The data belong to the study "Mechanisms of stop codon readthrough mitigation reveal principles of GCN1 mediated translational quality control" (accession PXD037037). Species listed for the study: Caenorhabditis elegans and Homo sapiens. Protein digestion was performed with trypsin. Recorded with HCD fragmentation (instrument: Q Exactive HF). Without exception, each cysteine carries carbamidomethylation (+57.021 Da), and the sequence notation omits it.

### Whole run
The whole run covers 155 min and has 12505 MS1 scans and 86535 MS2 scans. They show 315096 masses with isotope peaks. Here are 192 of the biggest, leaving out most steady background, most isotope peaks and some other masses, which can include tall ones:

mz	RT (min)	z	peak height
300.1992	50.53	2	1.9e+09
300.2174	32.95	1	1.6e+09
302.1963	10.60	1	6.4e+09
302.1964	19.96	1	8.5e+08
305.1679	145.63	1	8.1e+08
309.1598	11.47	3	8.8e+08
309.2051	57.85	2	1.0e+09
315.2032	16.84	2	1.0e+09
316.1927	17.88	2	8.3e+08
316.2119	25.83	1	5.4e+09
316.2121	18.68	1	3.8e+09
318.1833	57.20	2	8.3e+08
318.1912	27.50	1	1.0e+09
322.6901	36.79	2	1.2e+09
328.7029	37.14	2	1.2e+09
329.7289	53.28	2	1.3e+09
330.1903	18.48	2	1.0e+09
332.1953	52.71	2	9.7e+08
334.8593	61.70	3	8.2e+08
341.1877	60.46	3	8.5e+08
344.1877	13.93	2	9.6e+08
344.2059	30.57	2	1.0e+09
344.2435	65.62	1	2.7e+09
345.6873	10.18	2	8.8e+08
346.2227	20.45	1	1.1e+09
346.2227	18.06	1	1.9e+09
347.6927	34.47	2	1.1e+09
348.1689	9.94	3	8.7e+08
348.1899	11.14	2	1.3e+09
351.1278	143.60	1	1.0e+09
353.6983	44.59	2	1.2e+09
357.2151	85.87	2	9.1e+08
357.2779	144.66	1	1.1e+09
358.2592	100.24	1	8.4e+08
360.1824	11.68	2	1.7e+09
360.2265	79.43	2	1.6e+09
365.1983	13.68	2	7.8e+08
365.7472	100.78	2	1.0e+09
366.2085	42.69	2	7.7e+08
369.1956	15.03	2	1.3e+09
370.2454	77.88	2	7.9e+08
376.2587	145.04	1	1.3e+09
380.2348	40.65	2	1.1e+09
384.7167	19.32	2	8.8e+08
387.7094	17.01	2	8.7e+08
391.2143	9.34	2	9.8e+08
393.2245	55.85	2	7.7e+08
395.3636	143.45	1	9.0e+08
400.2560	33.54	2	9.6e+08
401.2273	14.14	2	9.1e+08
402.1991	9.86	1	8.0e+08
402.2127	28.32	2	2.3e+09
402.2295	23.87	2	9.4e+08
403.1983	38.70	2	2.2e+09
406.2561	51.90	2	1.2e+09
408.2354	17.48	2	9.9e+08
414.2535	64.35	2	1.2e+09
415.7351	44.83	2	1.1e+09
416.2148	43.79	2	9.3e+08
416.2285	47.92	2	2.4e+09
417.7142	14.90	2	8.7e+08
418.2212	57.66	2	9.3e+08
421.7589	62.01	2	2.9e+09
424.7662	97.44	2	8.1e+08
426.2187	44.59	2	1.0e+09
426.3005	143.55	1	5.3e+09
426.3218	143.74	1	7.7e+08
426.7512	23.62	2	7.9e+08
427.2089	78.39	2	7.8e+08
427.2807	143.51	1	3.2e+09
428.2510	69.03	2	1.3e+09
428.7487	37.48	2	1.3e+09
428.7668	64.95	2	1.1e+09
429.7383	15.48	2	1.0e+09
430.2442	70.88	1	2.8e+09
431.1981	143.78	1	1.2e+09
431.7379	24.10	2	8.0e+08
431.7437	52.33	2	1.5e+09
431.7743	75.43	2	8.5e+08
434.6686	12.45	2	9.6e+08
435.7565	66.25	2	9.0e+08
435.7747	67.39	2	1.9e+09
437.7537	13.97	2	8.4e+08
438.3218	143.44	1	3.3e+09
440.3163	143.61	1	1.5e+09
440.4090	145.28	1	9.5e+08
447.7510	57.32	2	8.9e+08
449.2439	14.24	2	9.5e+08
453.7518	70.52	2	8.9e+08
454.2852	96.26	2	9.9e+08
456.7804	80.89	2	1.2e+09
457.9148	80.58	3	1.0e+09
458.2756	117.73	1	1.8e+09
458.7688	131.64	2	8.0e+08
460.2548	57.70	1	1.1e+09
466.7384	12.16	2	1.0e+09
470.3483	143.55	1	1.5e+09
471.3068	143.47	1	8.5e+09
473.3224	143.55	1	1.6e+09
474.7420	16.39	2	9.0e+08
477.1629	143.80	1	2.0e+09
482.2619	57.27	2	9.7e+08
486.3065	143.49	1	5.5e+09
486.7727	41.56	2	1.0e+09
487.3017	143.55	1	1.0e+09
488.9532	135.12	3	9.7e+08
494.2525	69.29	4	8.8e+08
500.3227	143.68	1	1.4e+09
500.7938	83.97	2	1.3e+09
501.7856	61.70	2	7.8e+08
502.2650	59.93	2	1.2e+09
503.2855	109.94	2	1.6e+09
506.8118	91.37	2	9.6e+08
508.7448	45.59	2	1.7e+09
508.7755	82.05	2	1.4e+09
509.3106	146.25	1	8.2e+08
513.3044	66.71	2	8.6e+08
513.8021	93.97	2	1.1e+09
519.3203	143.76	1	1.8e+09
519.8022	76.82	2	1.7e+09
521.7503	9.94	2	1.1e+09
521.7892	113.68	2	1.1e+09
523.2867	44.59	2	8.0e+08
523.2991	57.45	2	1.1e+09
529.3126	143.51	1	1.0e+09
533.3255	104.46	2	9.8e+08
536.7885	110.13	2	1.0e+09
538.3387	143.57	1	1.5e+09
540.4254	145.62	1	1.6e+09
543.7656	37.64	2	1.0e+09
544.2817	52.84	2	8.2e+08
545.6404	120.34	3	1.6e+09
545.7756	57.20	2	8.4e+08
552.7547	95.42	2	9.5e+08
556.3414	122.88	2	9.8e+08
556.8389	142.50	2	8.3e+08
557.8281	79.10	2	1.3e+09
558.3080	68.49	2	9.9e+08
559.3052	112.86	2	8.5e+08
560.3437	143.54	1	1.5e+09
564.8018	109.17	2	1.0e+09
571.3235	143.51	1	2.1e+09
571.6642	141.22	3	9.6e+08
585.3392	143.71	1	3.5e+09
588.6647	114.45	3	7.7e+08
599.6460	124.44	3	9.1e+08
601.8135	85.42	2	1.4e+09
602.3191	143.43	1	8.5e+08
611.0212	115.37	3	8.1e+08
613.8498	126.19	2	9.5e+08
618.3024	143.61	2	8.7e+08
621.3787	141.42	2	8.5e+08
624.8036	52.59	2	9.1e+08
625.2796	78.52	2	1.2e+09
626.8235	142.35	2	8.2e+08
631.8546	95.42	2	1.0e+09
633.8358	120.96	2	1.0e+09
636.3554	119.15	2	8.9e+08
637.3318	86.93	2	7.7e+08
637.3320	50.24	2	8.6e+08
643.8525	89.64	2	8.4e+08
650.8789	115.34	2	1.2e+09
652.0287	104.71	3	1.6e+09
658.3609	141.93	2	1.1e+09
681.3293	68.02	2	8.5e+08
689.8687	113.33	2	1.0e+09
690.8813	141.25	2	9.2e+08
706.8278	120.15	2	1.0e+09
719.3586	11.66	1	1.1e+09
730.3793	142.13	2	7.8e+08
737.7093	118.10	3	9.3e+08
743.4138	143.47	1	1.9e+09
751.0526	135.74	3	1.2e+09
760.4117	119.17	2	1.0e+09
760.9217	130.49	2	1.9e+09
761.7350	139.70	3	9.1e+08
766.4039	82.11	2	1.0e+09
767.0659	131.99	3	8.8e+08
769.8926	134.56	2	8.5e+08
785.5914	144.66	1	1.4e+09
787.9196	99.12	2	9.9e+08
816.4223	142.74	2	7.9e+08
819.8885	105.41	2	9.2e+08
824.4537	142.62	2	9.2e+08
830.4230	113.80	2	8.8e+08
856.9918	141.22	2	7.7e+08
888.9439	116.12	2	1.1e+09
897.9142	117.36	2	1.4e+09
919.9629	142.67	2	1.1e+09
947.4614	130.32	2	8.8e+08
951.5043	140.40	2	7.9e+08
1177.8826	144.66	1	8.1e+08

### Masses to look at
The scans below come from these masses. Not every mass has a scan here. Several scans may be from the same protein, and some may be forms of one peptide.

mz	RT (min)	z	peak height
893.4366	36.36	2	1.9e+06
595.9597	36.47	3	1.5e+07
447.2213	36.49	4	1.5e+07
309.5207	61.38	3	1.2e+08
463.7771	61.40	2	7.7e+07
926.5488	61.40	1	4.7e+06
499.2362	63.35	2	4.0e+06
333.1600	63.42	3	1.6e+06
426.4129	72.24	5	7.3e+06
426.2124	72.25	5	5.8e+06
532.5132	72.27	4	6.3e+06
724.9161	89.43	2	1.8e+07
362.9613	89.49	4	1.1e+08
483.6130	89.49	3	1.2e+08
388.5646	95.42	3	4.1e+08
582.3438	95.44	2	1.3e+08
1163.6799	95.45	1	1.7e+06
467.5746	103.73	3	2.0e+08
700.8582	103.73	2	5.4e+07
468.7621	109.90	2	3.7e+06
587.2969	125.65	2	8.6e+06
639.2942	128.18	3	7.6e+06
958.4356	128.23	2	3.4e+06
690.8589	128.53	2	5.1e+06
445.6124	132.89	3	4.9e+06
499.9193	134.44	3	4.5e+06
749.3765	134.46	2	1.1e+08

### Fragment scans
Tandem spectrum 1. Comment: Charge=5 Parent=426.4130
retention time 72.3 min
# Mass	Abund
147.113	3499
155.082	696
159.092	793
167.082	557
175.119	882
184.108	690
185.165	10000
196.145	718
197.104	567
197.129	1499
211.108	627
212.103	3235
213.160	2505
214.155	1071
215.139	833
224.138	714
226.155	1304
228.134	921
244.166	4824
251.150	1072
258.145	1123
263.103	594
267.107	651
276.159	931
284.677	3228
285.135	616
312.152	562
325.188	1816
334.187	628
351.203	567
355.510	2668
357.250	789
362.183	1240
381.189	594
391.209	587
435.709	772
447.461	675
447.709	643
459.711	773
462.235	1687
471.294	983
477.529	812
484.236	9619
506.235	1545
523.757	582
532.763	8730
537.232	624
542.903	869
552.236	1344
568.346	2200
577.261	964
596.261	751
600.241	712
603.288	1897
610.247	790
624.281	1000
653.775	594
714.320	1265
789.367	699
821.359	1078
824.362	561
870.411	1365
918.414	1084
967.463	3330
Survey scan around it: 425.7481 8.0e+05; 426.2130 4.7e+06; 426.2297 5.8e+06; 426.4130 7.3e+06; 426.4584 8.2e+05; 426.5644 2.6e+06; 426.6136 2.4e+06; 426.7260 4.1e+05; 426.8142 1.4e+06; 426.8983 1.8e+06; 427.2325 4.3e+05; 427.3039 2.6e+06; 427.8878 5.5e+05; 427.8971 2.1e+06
Top hit: VQLHFDAEHEESHPNLPK isolated at M+1
Conf.: 0.90
Protein: CHK kinase-like domain-containing protein (C29F7.2, O17621)
Fragment assignments: 147.113 y1, 211.108 b2-NH3, 226.155 y2-H2O, 228.134 b2, 244.166 y2, 284.677 y5++, 357.250 y3, 471.294 y4, 568.346 y5

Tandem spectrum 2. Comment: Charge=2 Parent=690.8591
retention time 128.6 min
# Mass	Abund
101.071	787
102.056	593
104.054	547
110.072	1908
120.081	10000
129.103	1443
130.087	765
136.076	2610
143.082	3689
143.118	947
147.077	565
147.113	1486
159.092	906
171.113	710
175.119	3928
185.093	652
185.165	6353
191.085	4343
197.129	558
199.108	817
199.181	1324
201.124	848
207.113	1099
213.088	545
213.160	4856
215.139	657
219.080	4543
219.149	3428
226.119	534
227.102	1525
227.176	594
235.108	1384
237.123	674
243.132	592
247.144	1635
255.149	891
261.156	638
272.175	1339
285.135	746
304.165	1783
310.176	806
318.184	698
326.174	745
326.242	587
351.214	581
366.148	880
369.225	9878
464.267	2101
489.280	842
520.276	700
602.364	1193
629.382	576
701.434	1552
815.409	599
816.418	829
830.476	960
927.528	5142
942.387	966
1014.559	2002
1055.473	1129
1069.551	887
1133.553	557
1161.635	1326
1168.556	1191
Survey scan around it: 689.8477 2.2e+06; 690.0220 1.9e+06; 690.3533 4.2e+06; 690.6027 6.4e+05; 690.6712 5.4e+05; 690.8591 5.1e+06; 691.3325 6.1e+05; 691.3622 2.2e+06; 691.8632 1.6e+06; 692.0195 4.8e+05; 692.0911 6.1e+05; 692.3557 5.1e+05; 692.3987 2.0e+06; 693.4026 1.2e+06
Top hit: IVLLDCN[Deamidated]LEYK
Conf.: 0.70
Protein: T-complex protein 1 subunit gamma (cct-3, Q9N4J8), if the peptide is right
Fragment assignments: 102.056 immonium E, 129.103 y1-H2O, 130.087 y1-NH3, 136.076 immonium Y, 147.113 y1, 185.165 a2, 213.160 b2, 310.176 y2, 326.242 b3, 942.387 y7, 1055.473 y8, 1168.556 y9

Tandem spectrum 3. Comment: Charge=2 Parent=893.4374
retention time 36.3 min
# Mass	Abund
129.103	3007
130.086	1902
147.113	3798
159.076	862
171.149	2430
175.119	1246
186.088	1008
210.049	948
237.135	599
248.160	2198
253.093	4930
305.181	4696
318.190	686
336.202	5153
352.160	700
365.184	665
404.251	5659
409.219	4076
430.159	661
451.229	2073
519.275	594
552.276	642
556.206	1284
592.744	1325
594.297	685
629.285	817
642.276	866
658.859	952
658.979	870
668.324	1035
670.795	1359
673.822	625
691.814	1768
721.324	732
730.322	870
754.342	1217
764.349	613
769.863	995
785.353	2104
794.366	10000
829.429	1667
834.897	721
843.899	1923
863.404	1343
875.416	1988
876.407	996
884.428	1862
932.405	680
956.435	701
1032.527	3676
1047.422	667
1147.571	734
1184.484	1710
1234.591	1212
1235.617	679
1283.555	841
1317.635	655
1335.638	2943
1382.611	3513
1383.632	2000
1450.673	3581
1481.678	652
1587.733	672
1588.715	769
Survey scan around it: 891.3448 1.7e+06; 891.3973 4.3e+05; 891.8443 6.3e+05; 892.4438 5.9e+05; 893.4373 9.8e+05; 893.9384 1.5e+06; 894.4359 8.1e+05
Top hit: VVHDTSDLRDEDVGTK
Conf.: 0.99
Protein: T-complex protein 1 subunit gamma (cct-3, Q9N4J8)
Fragment assignments: 129.103 y1-H2O, 130.086 y1-NH3, 147.113 y1, 159.076 int(GT), 171.149 a2, 237.135 int(VH), 248.160 y2, 253.093 int(HD), 305.181 y3, 318.190 b3-H2O, 336.202 b3, 352.160 int(VHD), 404.251 y4, 451.229 b4, 519.275 y5, 552.276 b5, 668.324 y12++, 691.814 b12++, 754.342 b7, 769.863 b14++, 785.353 y14-H2O++, 794.366 y14++, 834.897 y15-H2O++, 843.899 y15++, 884.428 prec-H2O++, 1032.527 y9, 1147.571 y10, 1234.591 y11, 1317.635 y12-H2O, 1335.638 y12, 1382.611 b12, 1450.673 y13, 1481.678 b13, 1587.733 y14

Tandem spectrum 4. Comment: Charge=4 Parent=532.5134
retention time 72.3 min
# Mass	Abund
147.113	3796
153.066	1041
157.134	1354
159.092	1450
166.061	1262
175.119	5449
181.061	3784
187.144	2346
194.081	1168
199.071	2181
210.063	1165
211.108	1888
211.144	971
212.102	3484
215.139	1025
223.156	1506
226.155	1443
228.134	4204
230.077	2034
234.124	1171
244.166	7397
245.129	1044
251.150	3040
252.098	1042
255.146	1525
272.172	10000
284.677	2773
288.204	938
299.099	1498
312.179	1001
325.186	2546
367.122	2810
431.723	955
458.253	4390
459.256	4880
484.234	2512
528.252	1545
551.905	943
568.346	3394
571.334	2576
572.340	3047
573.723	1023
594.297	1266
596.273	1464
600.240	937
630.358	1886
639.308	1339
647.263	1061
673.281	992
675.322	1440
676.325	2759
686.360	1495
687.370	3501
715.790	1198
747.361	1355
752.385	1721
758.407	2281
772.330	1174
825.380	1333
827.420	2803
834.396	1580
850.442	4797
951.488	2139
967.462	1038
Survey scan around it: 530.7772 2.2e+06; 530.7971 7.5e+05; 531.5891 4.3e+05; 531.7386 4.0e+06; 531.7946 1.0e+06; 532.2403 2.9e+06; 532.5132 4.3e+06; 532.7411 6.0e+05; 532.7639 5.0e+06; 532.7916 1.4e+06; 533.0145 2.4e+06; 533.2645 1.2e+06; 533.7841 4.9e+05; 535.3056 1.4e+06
Top hit: VQLHFDAEHEESHPNLPK
Conf.: 0.90
Protein: CHK kinase-like domain-containing protein (C29F7.2, O17621)
Fragment assignments: 147.113 y1, 211.108 b2-NH3, 226.155 y2-H2O, 228.134 b2, 244.166 y2, 284.677 y5++, 325.186 int(PNL), 528.252 prec-NH3++++, 568.346 y5, 594.297 y10++, 596.273 y15+++, 825.380 y14++

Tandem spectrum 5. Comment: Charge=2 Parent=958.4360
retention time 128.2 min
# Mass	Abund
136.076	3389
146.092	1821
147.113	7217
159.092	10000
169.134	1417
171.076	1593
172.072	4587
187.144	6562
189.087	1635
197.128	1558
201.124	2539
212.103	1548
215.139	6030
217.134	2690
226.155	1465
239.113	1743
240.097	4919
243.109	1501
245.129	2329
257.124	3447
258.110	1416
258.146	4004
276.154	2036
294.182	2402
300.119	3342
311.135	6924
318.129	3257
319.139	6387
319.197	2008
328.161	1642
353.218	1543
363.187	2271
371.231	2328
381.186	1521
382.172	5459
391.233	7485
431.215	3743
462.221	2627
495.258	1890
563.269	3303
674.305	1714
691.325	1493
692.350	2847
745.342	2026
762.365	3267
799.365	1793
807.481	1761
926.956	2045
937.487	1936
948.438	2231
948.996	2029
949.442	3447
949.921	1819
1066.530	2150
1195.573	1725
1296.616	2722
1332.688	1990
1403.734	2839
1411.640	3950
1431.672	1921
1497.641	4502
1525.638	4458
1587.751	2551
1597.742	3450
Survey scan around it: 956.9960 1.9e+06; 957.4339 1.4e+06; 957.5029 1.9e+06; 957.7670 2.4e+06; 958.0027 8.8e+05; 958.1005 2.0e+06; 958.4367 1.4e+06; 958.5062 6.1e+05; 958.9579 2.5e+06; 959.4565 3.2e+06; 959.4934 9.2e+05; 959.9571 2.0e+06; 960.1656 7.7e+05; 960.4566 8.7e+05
Top hit: NGFWDTEEREGGFPFK
Conf.: 0.99
Protein: Galectin (lec-4, Q18625)
Fragment assignments: 147.113 y1, 159.092 immonium W, 172.072 b2, 294.182 y2, 319.139 b3, 391.233 y3, 799.365 y13++, 937.487 y8, 949.442 prec-H2O++, 949.921 prec-NH3++, 1066.530 y9, 1195.573 y10, 1296.616 y11, 1411.640 y12, 1497.641 a13, 1525.638 b13, 1597.742 y13
Apparently also in the isolation window: TSELVYNQESEWAEQQWAQTGEEK/3 at m/z 957.43, with 189.087 b2, 276.154 y2, 318.129 b3, 431.215 b4, 462.221 y4, 563.269 y5, 691.325 y6, 762.365 y7, 948.438 y8

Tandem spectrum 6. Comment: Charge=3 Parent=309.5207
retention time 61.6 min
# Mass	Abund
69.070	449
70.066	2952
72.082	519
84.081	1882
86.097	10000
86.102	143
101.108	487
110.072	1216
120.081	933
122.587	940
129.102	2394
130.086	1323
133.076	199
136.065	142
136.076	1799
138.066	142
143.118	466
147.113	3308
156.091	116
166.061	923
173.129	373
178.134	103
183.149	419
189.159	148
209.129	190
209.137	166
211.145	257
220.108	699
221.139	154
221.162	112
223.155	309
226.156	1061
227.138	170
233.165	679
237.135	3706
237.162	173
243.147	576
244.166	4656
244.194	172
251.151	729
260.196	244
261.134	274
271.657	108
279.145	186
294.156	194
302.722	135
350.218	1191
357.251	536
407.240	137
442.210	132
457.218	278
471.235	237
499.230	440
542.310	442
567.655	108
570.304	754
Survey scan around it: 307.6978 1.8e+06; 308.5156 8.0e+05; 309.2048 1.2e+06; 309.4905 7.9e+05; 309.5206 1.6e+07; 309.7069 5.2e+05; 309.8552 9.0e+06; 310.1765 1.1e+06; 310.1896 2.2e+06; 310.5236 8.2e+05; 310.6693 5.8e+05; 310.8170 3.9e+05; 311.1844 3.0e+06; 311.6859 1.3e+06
Top hit: VHLYGIPK
Conf.: 0.95
Protein: Galectin (lec-4, Q18625)
Fragment assignments: 70.066 immonium P, 72.082 immonium V, 84.081 immonium K-NH3, 86.097 immonium L/I, 101.108 immonium K, 110.072 immonium H, 122.587 y2++, 129.102 y1-H2O, 130.086 y1-NH3, 136.076 immonium Y, 147.113 y1, 183.149 int(IP-CO), 209.137 a2, 211.145 int(IP), 223.155 int(HL-CO), 226.156 y2-H2O, 227.138 y2-NH3, 237.135 b2, 244.166 y2, 251.151 int(HL), 350.218 b3, 357.251 y3, 471.235 int(HLYG), 542.310 a5, 570.304 b5

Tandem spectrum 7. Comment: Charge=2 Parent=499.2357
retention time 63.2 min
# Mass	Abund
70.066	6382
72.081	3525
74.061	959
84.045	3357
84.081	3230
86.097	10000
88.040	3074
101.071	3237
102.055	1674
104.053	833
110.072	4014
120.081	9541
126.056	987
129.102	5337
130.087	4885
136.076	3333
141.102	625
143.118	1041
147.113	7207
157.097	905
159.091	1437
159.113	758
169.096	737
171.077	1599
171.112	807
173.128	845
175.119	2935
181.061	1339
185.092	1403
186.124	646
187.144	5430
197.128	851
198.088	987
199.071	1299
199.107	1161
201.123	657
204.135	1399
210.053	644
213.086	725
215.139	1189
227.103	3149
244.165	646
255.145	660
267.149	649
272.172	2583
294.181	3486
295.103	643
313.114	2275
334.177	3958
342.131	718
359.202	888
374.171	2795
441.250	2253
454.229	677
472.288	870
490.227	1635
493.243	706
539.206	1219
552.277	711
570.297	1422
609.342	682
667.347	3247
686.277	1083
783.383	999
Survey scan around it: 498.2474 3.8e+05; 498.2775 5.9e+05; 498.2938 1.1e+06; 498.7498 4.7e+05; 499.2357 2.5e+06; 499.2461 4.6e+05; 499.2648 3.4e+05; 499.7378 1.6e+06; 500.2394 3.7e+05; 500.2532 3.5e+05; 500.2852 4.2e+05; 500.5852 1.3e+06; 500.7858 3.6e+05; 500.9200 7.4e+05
Top hit: QSDPEFFK
Conf.: 0.99
Protein: Nucleolar complex protein 2 homolog (pro-2, O17580)
Fragment assignments: 70.066 immonium P, 84.045 immonium E-H2O, 84.081 immonium K-NH3, 88.040 immonium D, 101.071 a1, 102.055 immonium E, 120.081 immonium F, 129.102 y1-H2O, 130.087 y1-NH3, 147.113 y1, 198.088 b2-H2O, 199.071 b2-NH3, 294.181 y2, 313.114 b3-H2O, 334.177 y5++, 342.131 int(DPE), 374.171 int(PEF), 441.250 y3, 490.227 prec-H2O++, 539.206 b5-H2O, 552.277 y4-H2O, 570.297 y4, 667.347 y5, 686.277 b6-H2O

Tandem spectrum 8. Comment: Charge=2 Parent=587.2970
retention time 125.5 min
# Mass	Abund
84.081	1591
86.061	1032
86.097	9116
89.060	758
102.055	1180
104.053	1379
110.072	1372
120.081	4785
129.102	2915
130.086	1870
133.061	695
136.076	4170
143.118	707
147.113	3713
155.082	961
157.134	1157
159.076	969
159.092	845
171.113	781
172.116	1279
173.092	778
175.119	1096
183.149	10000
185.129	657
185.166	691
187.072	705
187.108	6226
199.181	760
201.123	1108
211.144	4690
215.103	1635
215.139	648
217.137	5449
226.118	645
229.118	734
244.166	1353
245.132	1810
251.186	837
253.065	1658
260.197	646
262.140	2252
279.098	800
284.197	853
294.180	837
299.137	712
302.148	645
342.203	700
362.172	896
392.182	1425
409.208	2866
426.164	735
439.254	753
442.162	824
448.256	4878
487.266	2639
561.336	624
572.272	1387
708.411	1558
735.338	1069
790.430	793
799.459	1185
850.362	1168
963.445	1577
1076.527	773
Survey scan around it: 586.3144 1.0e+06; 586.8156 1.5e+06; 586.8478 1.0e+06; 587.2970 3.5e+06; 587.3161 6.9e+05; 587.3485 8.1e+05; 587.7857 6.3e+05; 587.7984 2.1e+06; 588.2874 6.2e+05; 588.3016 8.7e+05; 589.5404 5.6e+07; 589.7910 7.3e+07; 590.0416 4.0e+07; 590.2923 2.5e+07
Top hit: PLLDYYFDK
Conf.: 0.99
Protein: CHK kinase-like domain-containing protein (C29F7.2, O17621)
Fragment assignments: 84.081 immonium K-NH3, 86.097 immonium L/I, 120.081 immonium F, 129.102 y1-H2O, 130.086 y1-NH3, 136.076 immonium Y, 147.113 y1, 183.149 a2, 201.123 int(LD-CO), 211.144 b2, 229.118 int(LD), 262.140 y2, 279.098 int(DY), 342.203 int(LLD), 392.182 y3-NH3, 409.208 y3, 426.164 int(YFD), 439.254 b4, 442.162 int(DYY), 572.272 y4, 735.338 y5, 850.362 y6, 963.445 y7, 1076.527 y8

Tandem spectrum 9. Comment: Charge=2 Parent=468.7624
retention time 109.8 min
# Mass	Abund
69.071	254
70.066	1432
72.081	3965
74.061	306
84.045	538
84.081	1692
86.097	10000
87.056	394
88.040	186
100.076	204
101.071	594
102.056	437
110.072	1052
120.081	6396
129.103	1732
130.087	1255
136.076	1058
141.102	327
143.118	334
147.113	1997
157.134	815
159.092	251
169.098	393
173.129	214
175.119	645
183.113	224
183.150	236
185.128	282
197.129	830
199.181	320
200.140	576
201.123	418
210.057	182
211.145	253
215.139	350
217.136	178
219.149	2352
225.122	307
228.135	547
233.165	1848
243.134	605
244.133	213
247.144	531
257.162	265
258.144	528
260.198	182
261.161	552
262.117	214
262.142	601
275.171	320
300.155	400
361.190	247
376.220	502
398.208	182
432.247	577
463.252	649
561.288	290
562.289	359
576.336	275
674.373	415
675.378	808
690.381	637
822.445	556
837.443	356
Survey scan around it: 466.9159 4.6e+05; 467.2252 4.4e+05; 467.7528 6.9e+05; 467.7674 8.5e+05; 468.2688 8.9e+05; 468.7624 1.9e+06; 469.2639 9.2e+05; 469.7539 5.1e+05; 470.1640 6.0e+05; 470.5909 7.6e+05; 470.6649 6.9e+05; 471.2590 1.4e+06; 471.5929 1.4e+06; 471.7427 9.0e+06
Top hit: VFNISTQK
Conf.: 0.99
Protein: Small ribosomal subunit protein eS4 (rps-4, Q9N3X2)
Fragment assignments: 72.081 immonium V, 74.061 immonium T, 84.045 immonium Q-NH3, 84.081 immonium K-NH3, 86.097 immonium L/I, 87.056 immonium N, 101.071 immonium Q, 120.081 immonium F, 129.103 y1-H2O, 130.087 y1-NH3, 147.113 y1, 173.129 int(IS-CO), 183.113 int(IS-H2O), 200.140 int(NI-CO), 201.123 int(IS), 219.149 a2, 228.135 int(NI), 247.144 b2, 257.162 y2-H2O, 258.144 y2-NH3, 262.117 int(FN), 275.171 y2, 361.190 b3, 376.220 y3, 463.252 y4, 576.336 y5, 690.381 y6, 837.443 y7

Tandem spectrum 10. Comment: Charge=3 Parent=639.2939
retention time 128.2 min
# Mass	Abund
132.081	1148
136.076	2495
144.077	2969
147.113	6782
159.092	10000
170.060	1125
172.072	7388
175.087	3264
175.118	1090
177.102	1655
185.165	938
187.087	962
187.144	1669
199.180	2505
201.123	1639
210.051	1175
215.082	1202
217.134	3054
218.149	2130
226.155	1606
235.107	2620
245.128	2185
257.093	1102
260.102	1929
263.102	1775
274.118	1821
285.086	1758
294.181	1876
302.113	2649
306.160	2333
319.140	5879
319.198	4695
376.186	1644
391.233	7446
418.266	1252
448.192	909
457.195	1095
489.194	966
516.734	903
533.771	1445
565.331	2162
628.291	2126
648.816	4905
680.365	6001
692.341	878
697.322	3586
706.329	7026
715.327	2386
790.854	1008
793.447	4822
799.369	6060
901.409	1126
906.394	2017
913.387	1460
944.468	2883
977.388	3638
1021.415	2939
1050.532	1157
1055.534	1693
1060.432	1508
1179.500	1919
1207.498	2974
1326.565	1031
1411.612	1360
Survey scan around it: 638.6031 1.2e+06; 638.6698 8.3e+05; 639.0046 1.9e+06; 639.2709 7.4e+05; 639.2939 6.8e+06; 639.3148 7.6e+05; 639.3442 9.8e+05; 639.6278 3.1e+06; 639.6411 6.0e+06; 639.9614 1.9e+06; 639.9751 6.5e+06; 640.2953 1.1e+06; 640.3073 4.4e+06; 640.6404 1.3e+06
The same neutral mass as scan 5, at another charge and at about the same time. Recurring here: scan 5's b2, b3, y1, y2, y3 and y13++.
Top hit: NGFWDTEEREGGFPFK
Conf.: 0.99
Protein: Galectin (lec-4, Q18625)
Fragment assignments: 144.077 a2, 147.113 y1, 159.092 immonium W, 172.072 b2, 217.134 int(FP-CO), 245.128 int(FP), 294.181 y2, 302.113 b3-NH3, 319.140 b3, 391.233 y3, 533.771 y9++, 648.816 y11++, 697.322 y12-H2O++, 706.329 y12++, 790.854 y13-NH3++, 799.369 y13++, 901.409 y15++
Apparently also in the isolation window: KPTADDSM[Oxidation]DFLDFVTAK/3 at m/z 639.64, with 218.149 y2, 226.155 b2, 319.198 y3, 418.266 y4, 565.331 y5, 628.291 b6, 680.365 y6, 715.327 b7, 793.447 y7, 977.388 b9

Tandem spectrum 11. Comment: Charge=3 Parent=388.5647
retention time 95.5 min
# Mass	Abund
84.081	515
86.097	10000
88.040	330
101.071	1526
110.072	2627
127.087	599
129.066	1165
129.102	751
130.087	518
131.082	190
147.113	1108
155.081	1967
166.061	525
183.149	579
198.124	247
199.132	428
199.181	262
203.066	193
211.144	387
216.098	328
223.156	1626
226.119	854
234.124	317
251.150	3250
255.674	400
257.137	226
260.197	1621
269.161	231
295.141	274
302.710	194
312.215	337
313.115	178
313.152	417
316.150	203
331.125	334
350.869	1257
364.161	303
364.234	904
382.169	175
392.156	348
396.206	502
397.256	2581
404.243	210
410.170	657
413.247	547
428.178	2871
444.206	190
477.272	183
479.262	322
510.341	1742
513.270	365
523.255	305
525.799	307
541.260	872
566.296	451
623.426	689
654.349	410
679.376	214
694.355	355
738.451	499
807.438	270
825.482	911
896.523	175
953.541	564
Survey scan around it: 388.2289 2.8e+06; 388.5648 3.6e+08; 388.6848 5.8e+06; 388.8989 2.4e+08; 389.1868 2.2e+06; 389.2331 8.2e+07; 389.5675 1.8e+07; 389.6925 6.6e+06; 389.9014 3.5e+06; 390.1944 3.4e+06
Top hit: LPGASDIIHIK
Conf.: 0.99
Protein: Small ribosomal subunit protein eS4 (rps-4, Q9N3X2)
Fragment assignments: 84.081 immonium K-NH3, 86.097 immonium L/I, 88.040 immonium D, 101.071 int(GA-CO), 110.072 immonium H, 127.087 int(PG-CO), 129.066 int(GA), 129.102 y1-H2O, 130.087 y1-NH3, 147.113 y1, 155.081 int(PG), 183.149 a2, 199.132 y3++, 203.066 int(SD), 211.144 b2, 216.098 int(GAS), 223.156 int(IH-CO), 226.119 int(PGA), 251.150 int(IH), 255.674 y4++, 260.197 y2, 312.215 y5++, 313.152 int(PGAS), 316.150 int(SDI), 331.125 int(GASD), 350.869 y10+++, 364.234 int(IIH), 397.256 y3, 404.243 y7-H2O++, 413.247 y7++, 428.178 int(PGASD), 477.272 y9++, 479.262 int(DIIH), 510.341 y4, 513.270 a6, 523.255 b6-H2O, 525.799 y10++, 541.260 b6, 623.426 y5, 654.349 b7, 738.451 y6, 825.482 y7, 896.523 y8, 953.541 y9

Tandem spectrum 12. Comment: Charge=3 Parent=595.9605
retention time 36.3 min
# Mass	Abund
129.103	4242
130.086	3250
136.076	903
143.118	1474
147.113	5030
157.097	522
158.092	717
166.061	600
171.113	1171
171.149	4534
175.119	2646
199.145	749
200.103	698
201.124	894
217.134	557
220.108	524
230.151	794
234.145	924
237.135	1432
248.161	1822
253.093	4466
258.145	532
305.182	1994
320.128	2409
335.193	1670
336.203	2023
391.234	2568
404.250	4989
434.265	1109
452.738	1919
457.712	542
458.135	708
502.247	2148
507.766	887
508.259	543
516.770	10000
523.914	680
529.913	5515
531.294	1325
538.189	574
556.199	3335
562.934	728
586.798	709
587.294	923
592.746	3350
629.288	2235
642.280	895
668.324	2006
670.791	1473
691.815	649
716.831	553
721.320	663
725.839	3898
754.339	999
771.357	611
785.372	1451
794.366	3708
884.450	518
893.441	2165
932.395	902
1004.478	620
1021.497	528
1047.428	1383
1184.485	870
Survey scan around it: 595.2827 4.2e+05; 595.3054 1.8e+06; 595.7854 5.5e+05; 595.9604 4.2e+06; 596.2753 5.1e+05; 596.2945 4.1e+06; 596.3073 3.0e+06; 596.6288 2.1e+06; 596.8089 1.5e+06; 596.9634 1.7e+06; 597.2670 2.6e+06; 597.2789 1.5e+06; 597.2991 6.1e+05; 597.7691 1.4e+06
Same neutral mass as scan 3, at another charge and at about the same time. Shared peaks include scan 3's b7, b12++, y1, y2, y3, y4, y12++ and y14++.
Top hit: VVHDTSDLRDEDVGTK
Conf.: 0.99
Protein: T-complex protein 1 subunit gamma (cct-3, Q9N4J8)
Fragment assignments: 129.103 y1-H2O, 130.086 y1-NH3, 147.113 y1, 157.097 int(VG), 171.149 a2, 199.145 b2, 230.151 y2-H2O, 237.135 int(VH), 248.161 y2, 253.093 int(HD), 258.145 int(VGT), 305.182 y3, 336.203 b3, 404.250 y4, 502.247 y5-NH3, 507.766 y9-H2O++, 508.259 y9-NH3++, 516.770 y9++, 529.913 y14+++, 562.934 y15+++, 668.324 y12++, 691.815 b12++, 716.831 y13-H2O++, 725.839 y13++, 754.339 b7, 794.366 y14++, 893.441 prec++

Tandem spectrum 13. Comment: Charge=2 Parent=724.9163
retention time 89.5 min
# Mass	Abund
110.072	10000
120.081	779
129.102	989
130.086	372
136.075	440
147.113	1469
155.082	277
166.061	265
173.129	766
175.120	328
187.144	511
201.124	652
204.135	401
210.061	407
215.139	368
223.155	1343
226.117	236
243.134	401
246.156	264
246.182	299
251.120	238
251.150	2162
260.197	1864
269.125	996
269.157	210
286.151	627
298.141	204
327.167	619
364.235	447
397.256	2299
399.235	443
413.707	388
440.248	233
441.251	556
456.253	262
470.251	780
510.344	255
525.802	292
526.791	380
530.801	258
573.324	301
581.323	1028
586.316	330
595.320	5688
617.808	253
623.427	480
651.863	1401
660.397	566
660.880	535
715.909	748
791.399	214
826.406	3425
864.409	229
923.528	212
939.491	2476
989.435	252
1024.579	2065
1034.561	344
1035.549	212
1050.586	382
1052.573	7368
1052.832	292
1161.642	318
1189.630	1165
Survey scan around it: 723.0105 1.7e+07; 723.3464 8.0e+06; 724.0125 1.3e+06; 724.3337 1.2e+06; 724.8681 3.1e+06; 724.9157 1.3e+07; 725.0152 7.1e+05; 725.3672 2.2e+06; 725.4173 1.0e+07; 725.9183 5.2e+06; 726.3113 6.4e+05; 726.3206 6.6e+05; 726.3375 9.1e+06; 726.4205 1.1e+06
Compared with scan 11, the neutral mass is about 285.15 Da heavier. Recurring here: scan 11's y1, y2, y3, y4, y5 and y10++. Shifted by that mass: that scan's b6 to 826.406 (b8 here), b7 to 939.491 (b9 here).
Top hit: ERLPGASDIIHIK
Conf.: 0.99
Protein: Small ribosomal subunit protein eS4 (rps-4, Q9N3X2)
Fragment assignments: 110.072 immonium H, 129.102 y1-H2O, 130.086 y1-NH3, 147.113 y1, 155.082 int(PG), 223.155 int(IH-CO), 226.117 int(PGA), 251.150 int(IH), 260.197 y2, 269.125 b2-NH3, 286.151 b2, 364.235 int(IIH), 397.256 y3, 399.235 b3, 413.707 b8++, 440.248 y8-NH3++, 470.251 b9++, 510.344 y4, 525.802 y10++, 526.791 b10++, 586.316 b11-H2O++, 595.320 b11++, 623.427 y5, 651.863 b12++, 660.397 y12++, 715.909 prec-H2O++, 826.406 b8, 939.491 b9, 1024.579 a10, 1034.561 b10-H2O, 1035.549 b10-NH3, 1050.586 y10, 1052.573 b10, 1161.642 a11, 1189.630 b11

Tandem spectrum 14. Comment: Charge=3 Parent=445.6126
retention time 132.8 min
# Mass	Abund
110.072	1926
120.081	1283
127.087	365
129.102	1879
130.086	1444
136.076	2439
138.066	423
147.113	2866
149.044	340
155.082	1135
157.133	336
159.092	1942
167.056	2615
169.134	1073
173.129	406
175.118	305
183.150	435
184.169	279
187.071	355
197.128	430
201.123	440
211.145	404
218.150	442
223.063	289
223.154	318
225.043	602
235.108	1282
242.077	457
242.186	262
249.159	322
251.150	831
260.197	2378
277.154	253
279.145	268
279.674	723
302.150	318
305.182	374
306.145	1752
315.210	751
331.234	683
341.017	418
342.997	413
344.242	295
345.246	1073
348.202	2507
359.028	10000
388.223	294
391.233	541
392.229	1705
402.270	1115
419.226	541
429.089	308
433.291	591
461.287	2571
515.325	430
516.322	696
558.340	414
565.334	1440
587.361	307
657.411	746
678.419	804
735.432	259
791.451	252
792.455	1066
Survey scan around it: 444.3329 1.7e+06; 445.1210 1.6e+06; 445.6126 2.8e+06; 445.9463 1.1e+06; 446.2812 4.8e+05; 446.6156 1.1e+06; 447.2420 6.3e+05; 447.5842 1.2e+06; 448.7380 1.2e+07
Top hit: PLHLPVIYAAIK
Conf.: 0.99
Protein: CHK kinase-like domain-containing protein (C29F7.2, O17621)
Fragment assignments: 110.072 immonium H, 129.102 y1-H2O, 130.086 y1-NH3, 136.076 immonium Y, 147.113 y1, 183.150 a2, 211.145 b2, 242.186 y2-H2O, 260.197 y2, 279.674 b5++, 306.145 int(YAA), 331.234 y3, 348.202 b3, 402.270 y4, 419.226 int(IYAA), 433.291 a4, 461.287 b4, 558.340 b5, 565.334 y5, 657.411 b6, 678.419 y6

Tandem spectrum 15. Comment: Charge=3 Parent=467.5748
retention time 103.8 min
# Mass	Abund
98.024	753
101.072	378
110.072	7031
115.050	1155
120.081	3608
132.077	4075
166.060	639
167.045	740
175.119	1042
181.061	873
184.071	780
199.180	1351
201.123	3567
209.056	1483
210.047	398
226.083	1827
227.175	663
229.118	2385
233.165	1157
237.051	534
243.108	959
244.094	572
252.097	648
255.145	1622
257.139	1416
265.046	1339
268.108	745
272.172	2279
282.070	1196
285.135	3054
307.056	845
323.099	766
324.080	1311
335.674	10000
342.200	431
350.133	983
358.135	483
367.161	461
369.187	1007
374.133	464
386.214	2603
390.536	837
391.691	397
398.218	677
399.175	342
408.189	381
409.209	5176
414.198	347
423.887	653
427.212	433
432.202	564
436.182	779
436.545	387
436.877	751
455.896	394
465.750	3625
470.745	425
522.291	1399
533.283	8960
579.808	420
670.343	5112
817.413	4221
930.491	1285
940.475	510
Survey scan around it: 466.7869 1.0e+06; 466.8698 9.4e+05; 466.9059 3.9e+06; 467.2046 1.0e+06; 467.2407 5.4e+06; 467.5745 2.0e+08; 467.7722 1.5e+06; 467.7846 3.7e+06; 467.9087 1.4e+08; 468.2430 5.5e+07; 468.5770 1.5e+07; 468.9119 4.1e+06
Top hit: NQDILFHFNPR
Conf.: 0.99
Protein: Galectin (lec-4, Q18625)
Fragment assignments: 101.072 immonium Q, 110.072 immonium H, 120.081 immonium F, 175.119 y1, 199.180 int(IL-CO), 201.123 int(DI-CO), 226.083 b2-NH3, 227.175 int(IL), 229.118 int(DI), 243.108 b2, 244.094 int(QD), 255.145 y2-NH3, 257.139 int(FH-CO), 272.172 y2, 285.135 int(FH), 335.674 y5++, 342.200 int(DIL), 358.135 b3, 369.187 y3-NH3, 386.214 y3, 398.218 int(LFH), 399.175 int(HFN), 409.209 y6++, 432.202 int(FHF), 465.750 y7++, 522.291 y8++, 533.283 y4, 579.808 y9++, 670.343 y5, 817.413 y6, 930.491 y7

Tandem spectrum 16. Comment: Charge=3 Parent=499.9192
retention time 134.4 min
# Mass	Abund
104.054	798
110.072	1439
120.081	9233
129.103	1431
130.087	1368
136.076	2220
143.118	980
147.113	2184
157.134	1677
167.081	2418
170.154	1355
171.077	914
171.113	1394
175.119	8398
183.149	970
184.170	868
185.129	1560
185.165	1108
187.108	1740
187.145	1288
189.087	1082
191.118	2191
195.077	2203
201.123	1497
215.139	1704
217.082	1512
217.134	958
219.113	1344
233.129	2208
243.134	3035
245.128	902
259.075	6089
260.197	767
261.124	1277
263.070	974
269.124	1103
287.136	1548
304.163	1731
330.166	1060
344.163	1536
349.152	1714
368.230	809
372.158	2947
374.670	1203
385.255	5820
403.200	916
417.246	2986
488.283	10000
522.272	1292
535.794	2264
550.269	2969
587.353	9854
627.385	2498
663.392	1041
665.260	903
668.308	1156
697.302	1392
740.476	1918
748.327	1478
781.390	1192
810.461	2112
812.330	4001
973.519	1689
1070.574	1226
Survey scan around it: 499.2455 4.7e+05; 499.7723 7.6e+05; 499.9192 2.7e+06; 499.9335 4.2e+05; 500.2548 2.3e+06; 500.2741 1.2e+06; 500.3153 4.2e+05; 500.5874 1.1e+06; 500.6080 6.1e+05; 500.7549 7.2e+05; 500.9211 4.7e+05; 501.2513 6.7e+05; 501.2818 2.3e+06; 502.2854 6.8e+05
Top hit: FPTGFM[Oxidation]DVVAIER
Conf.: 0.99
Protein: Small ribosomal subunit protein eS4 (rps-4, Q9N3X2)
Fragment assignments: 104.054 immonium M, 120.081 immonium F, 175.119 y1, 217.134 a2, 245.128 b2, 287.136 y2-NH3, 304.163 y2, 403.200 b4, 417.246 y3, 488.283 y4, 522.272 a5, 550.269 b5, 587.353 y5, 665.260 int(PTGFM[Oxidation]D), 697.302 b6, 748.327 b7-CH4SO, 812.330 b7

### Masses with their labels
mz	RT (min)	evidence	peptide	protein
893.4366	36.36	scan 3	VVHDTSDLRDEDVGTK	cct-3
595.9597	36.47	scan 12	VVHDTSDLRDEDVGTK	cct-3
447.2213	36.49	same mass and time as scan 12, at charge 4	VVHDTSDLRDEDVGTK	cct-3
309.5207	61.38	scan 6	VHLYGIPK	lec-4
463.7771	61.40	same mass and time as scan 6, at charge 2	VHLYGIPK	lec-4
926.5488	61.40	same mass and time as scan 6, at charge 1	VHLYGIPK	lec-4
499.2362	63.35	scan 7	QSDPEFFK	pro-2
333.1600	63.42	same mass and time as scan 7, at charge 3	QSDPEFFK	pro-2
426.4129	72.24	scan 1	VQLHFDAEHEESHPNLPK isolated at M+1	C29F7.2
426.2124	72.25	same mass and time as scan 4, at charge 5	VQLHFDAEHEESHPNLPK	C29F7.2
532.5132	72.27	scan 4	VQLHFDAEHEESHPNLPK	C29F7.2
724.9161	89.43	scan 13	ERLPGASDIIHIK	rps-4
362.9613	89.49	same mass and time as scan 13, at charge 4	ERLPGASDIIHIK	rps-4
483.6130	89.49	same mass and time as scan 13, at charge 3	ERLPGASDIIHIK	rps-4
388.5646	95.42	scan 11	LPGASDIIHIK	rps-4
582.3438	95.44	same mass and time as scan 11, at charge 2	LPGASDIIHIK	rps-4
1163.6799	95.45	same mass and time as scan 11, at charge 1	LPGASDIIHIK	rps-4
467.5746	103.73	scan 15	NQDILFHFNPR	lec-4
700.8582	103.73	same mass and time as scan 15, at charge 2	NQDILFHFNPR	lec-4
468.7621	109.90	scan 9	VFNISTQK	rps-4
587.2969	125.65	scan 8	PLLDYYFDK	C29F7.2
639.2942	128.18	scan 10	NGFWDTEEREGGFPFK	lec-4
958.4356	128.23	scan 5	NGFWDTEEREGGFPFK	lec-4
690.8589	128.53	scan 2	IVLLDCN[Deamidated]LEYK (uncertain)	cct-3, if the peptide is right
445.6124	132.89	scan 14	PLHLPVIYAAIK	C29F7.2
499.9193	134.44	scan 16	FPTGFM[Oxidation]DVVAIER	rps-4
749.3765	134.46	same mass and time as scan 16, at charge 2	FPTGFM[Oxidation]DVVAIER	rps-4

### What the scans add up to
- Scans 1, 4, 8 and 14: 3 peptides of CHK kinase-like domain-containing protein (C29F7.2, O17621). These scans cover residues 50-67, 121-132 and 307-315 of its 394 residues.
- Scans 5, 6, 10 and 15: 3 peptides of Galectin (lec-4, Q18625). These scans cover residues 169-176, 188-198 and 211-226 of its 283 residues.
- Scans 9, 11, 13 and 16: 4 peptides of Small ribosomal subunit protein eS4 (rps-4, Q9N3X2). These scans cover residues 81-93, 160-167 and 198-210 of its 259 residues.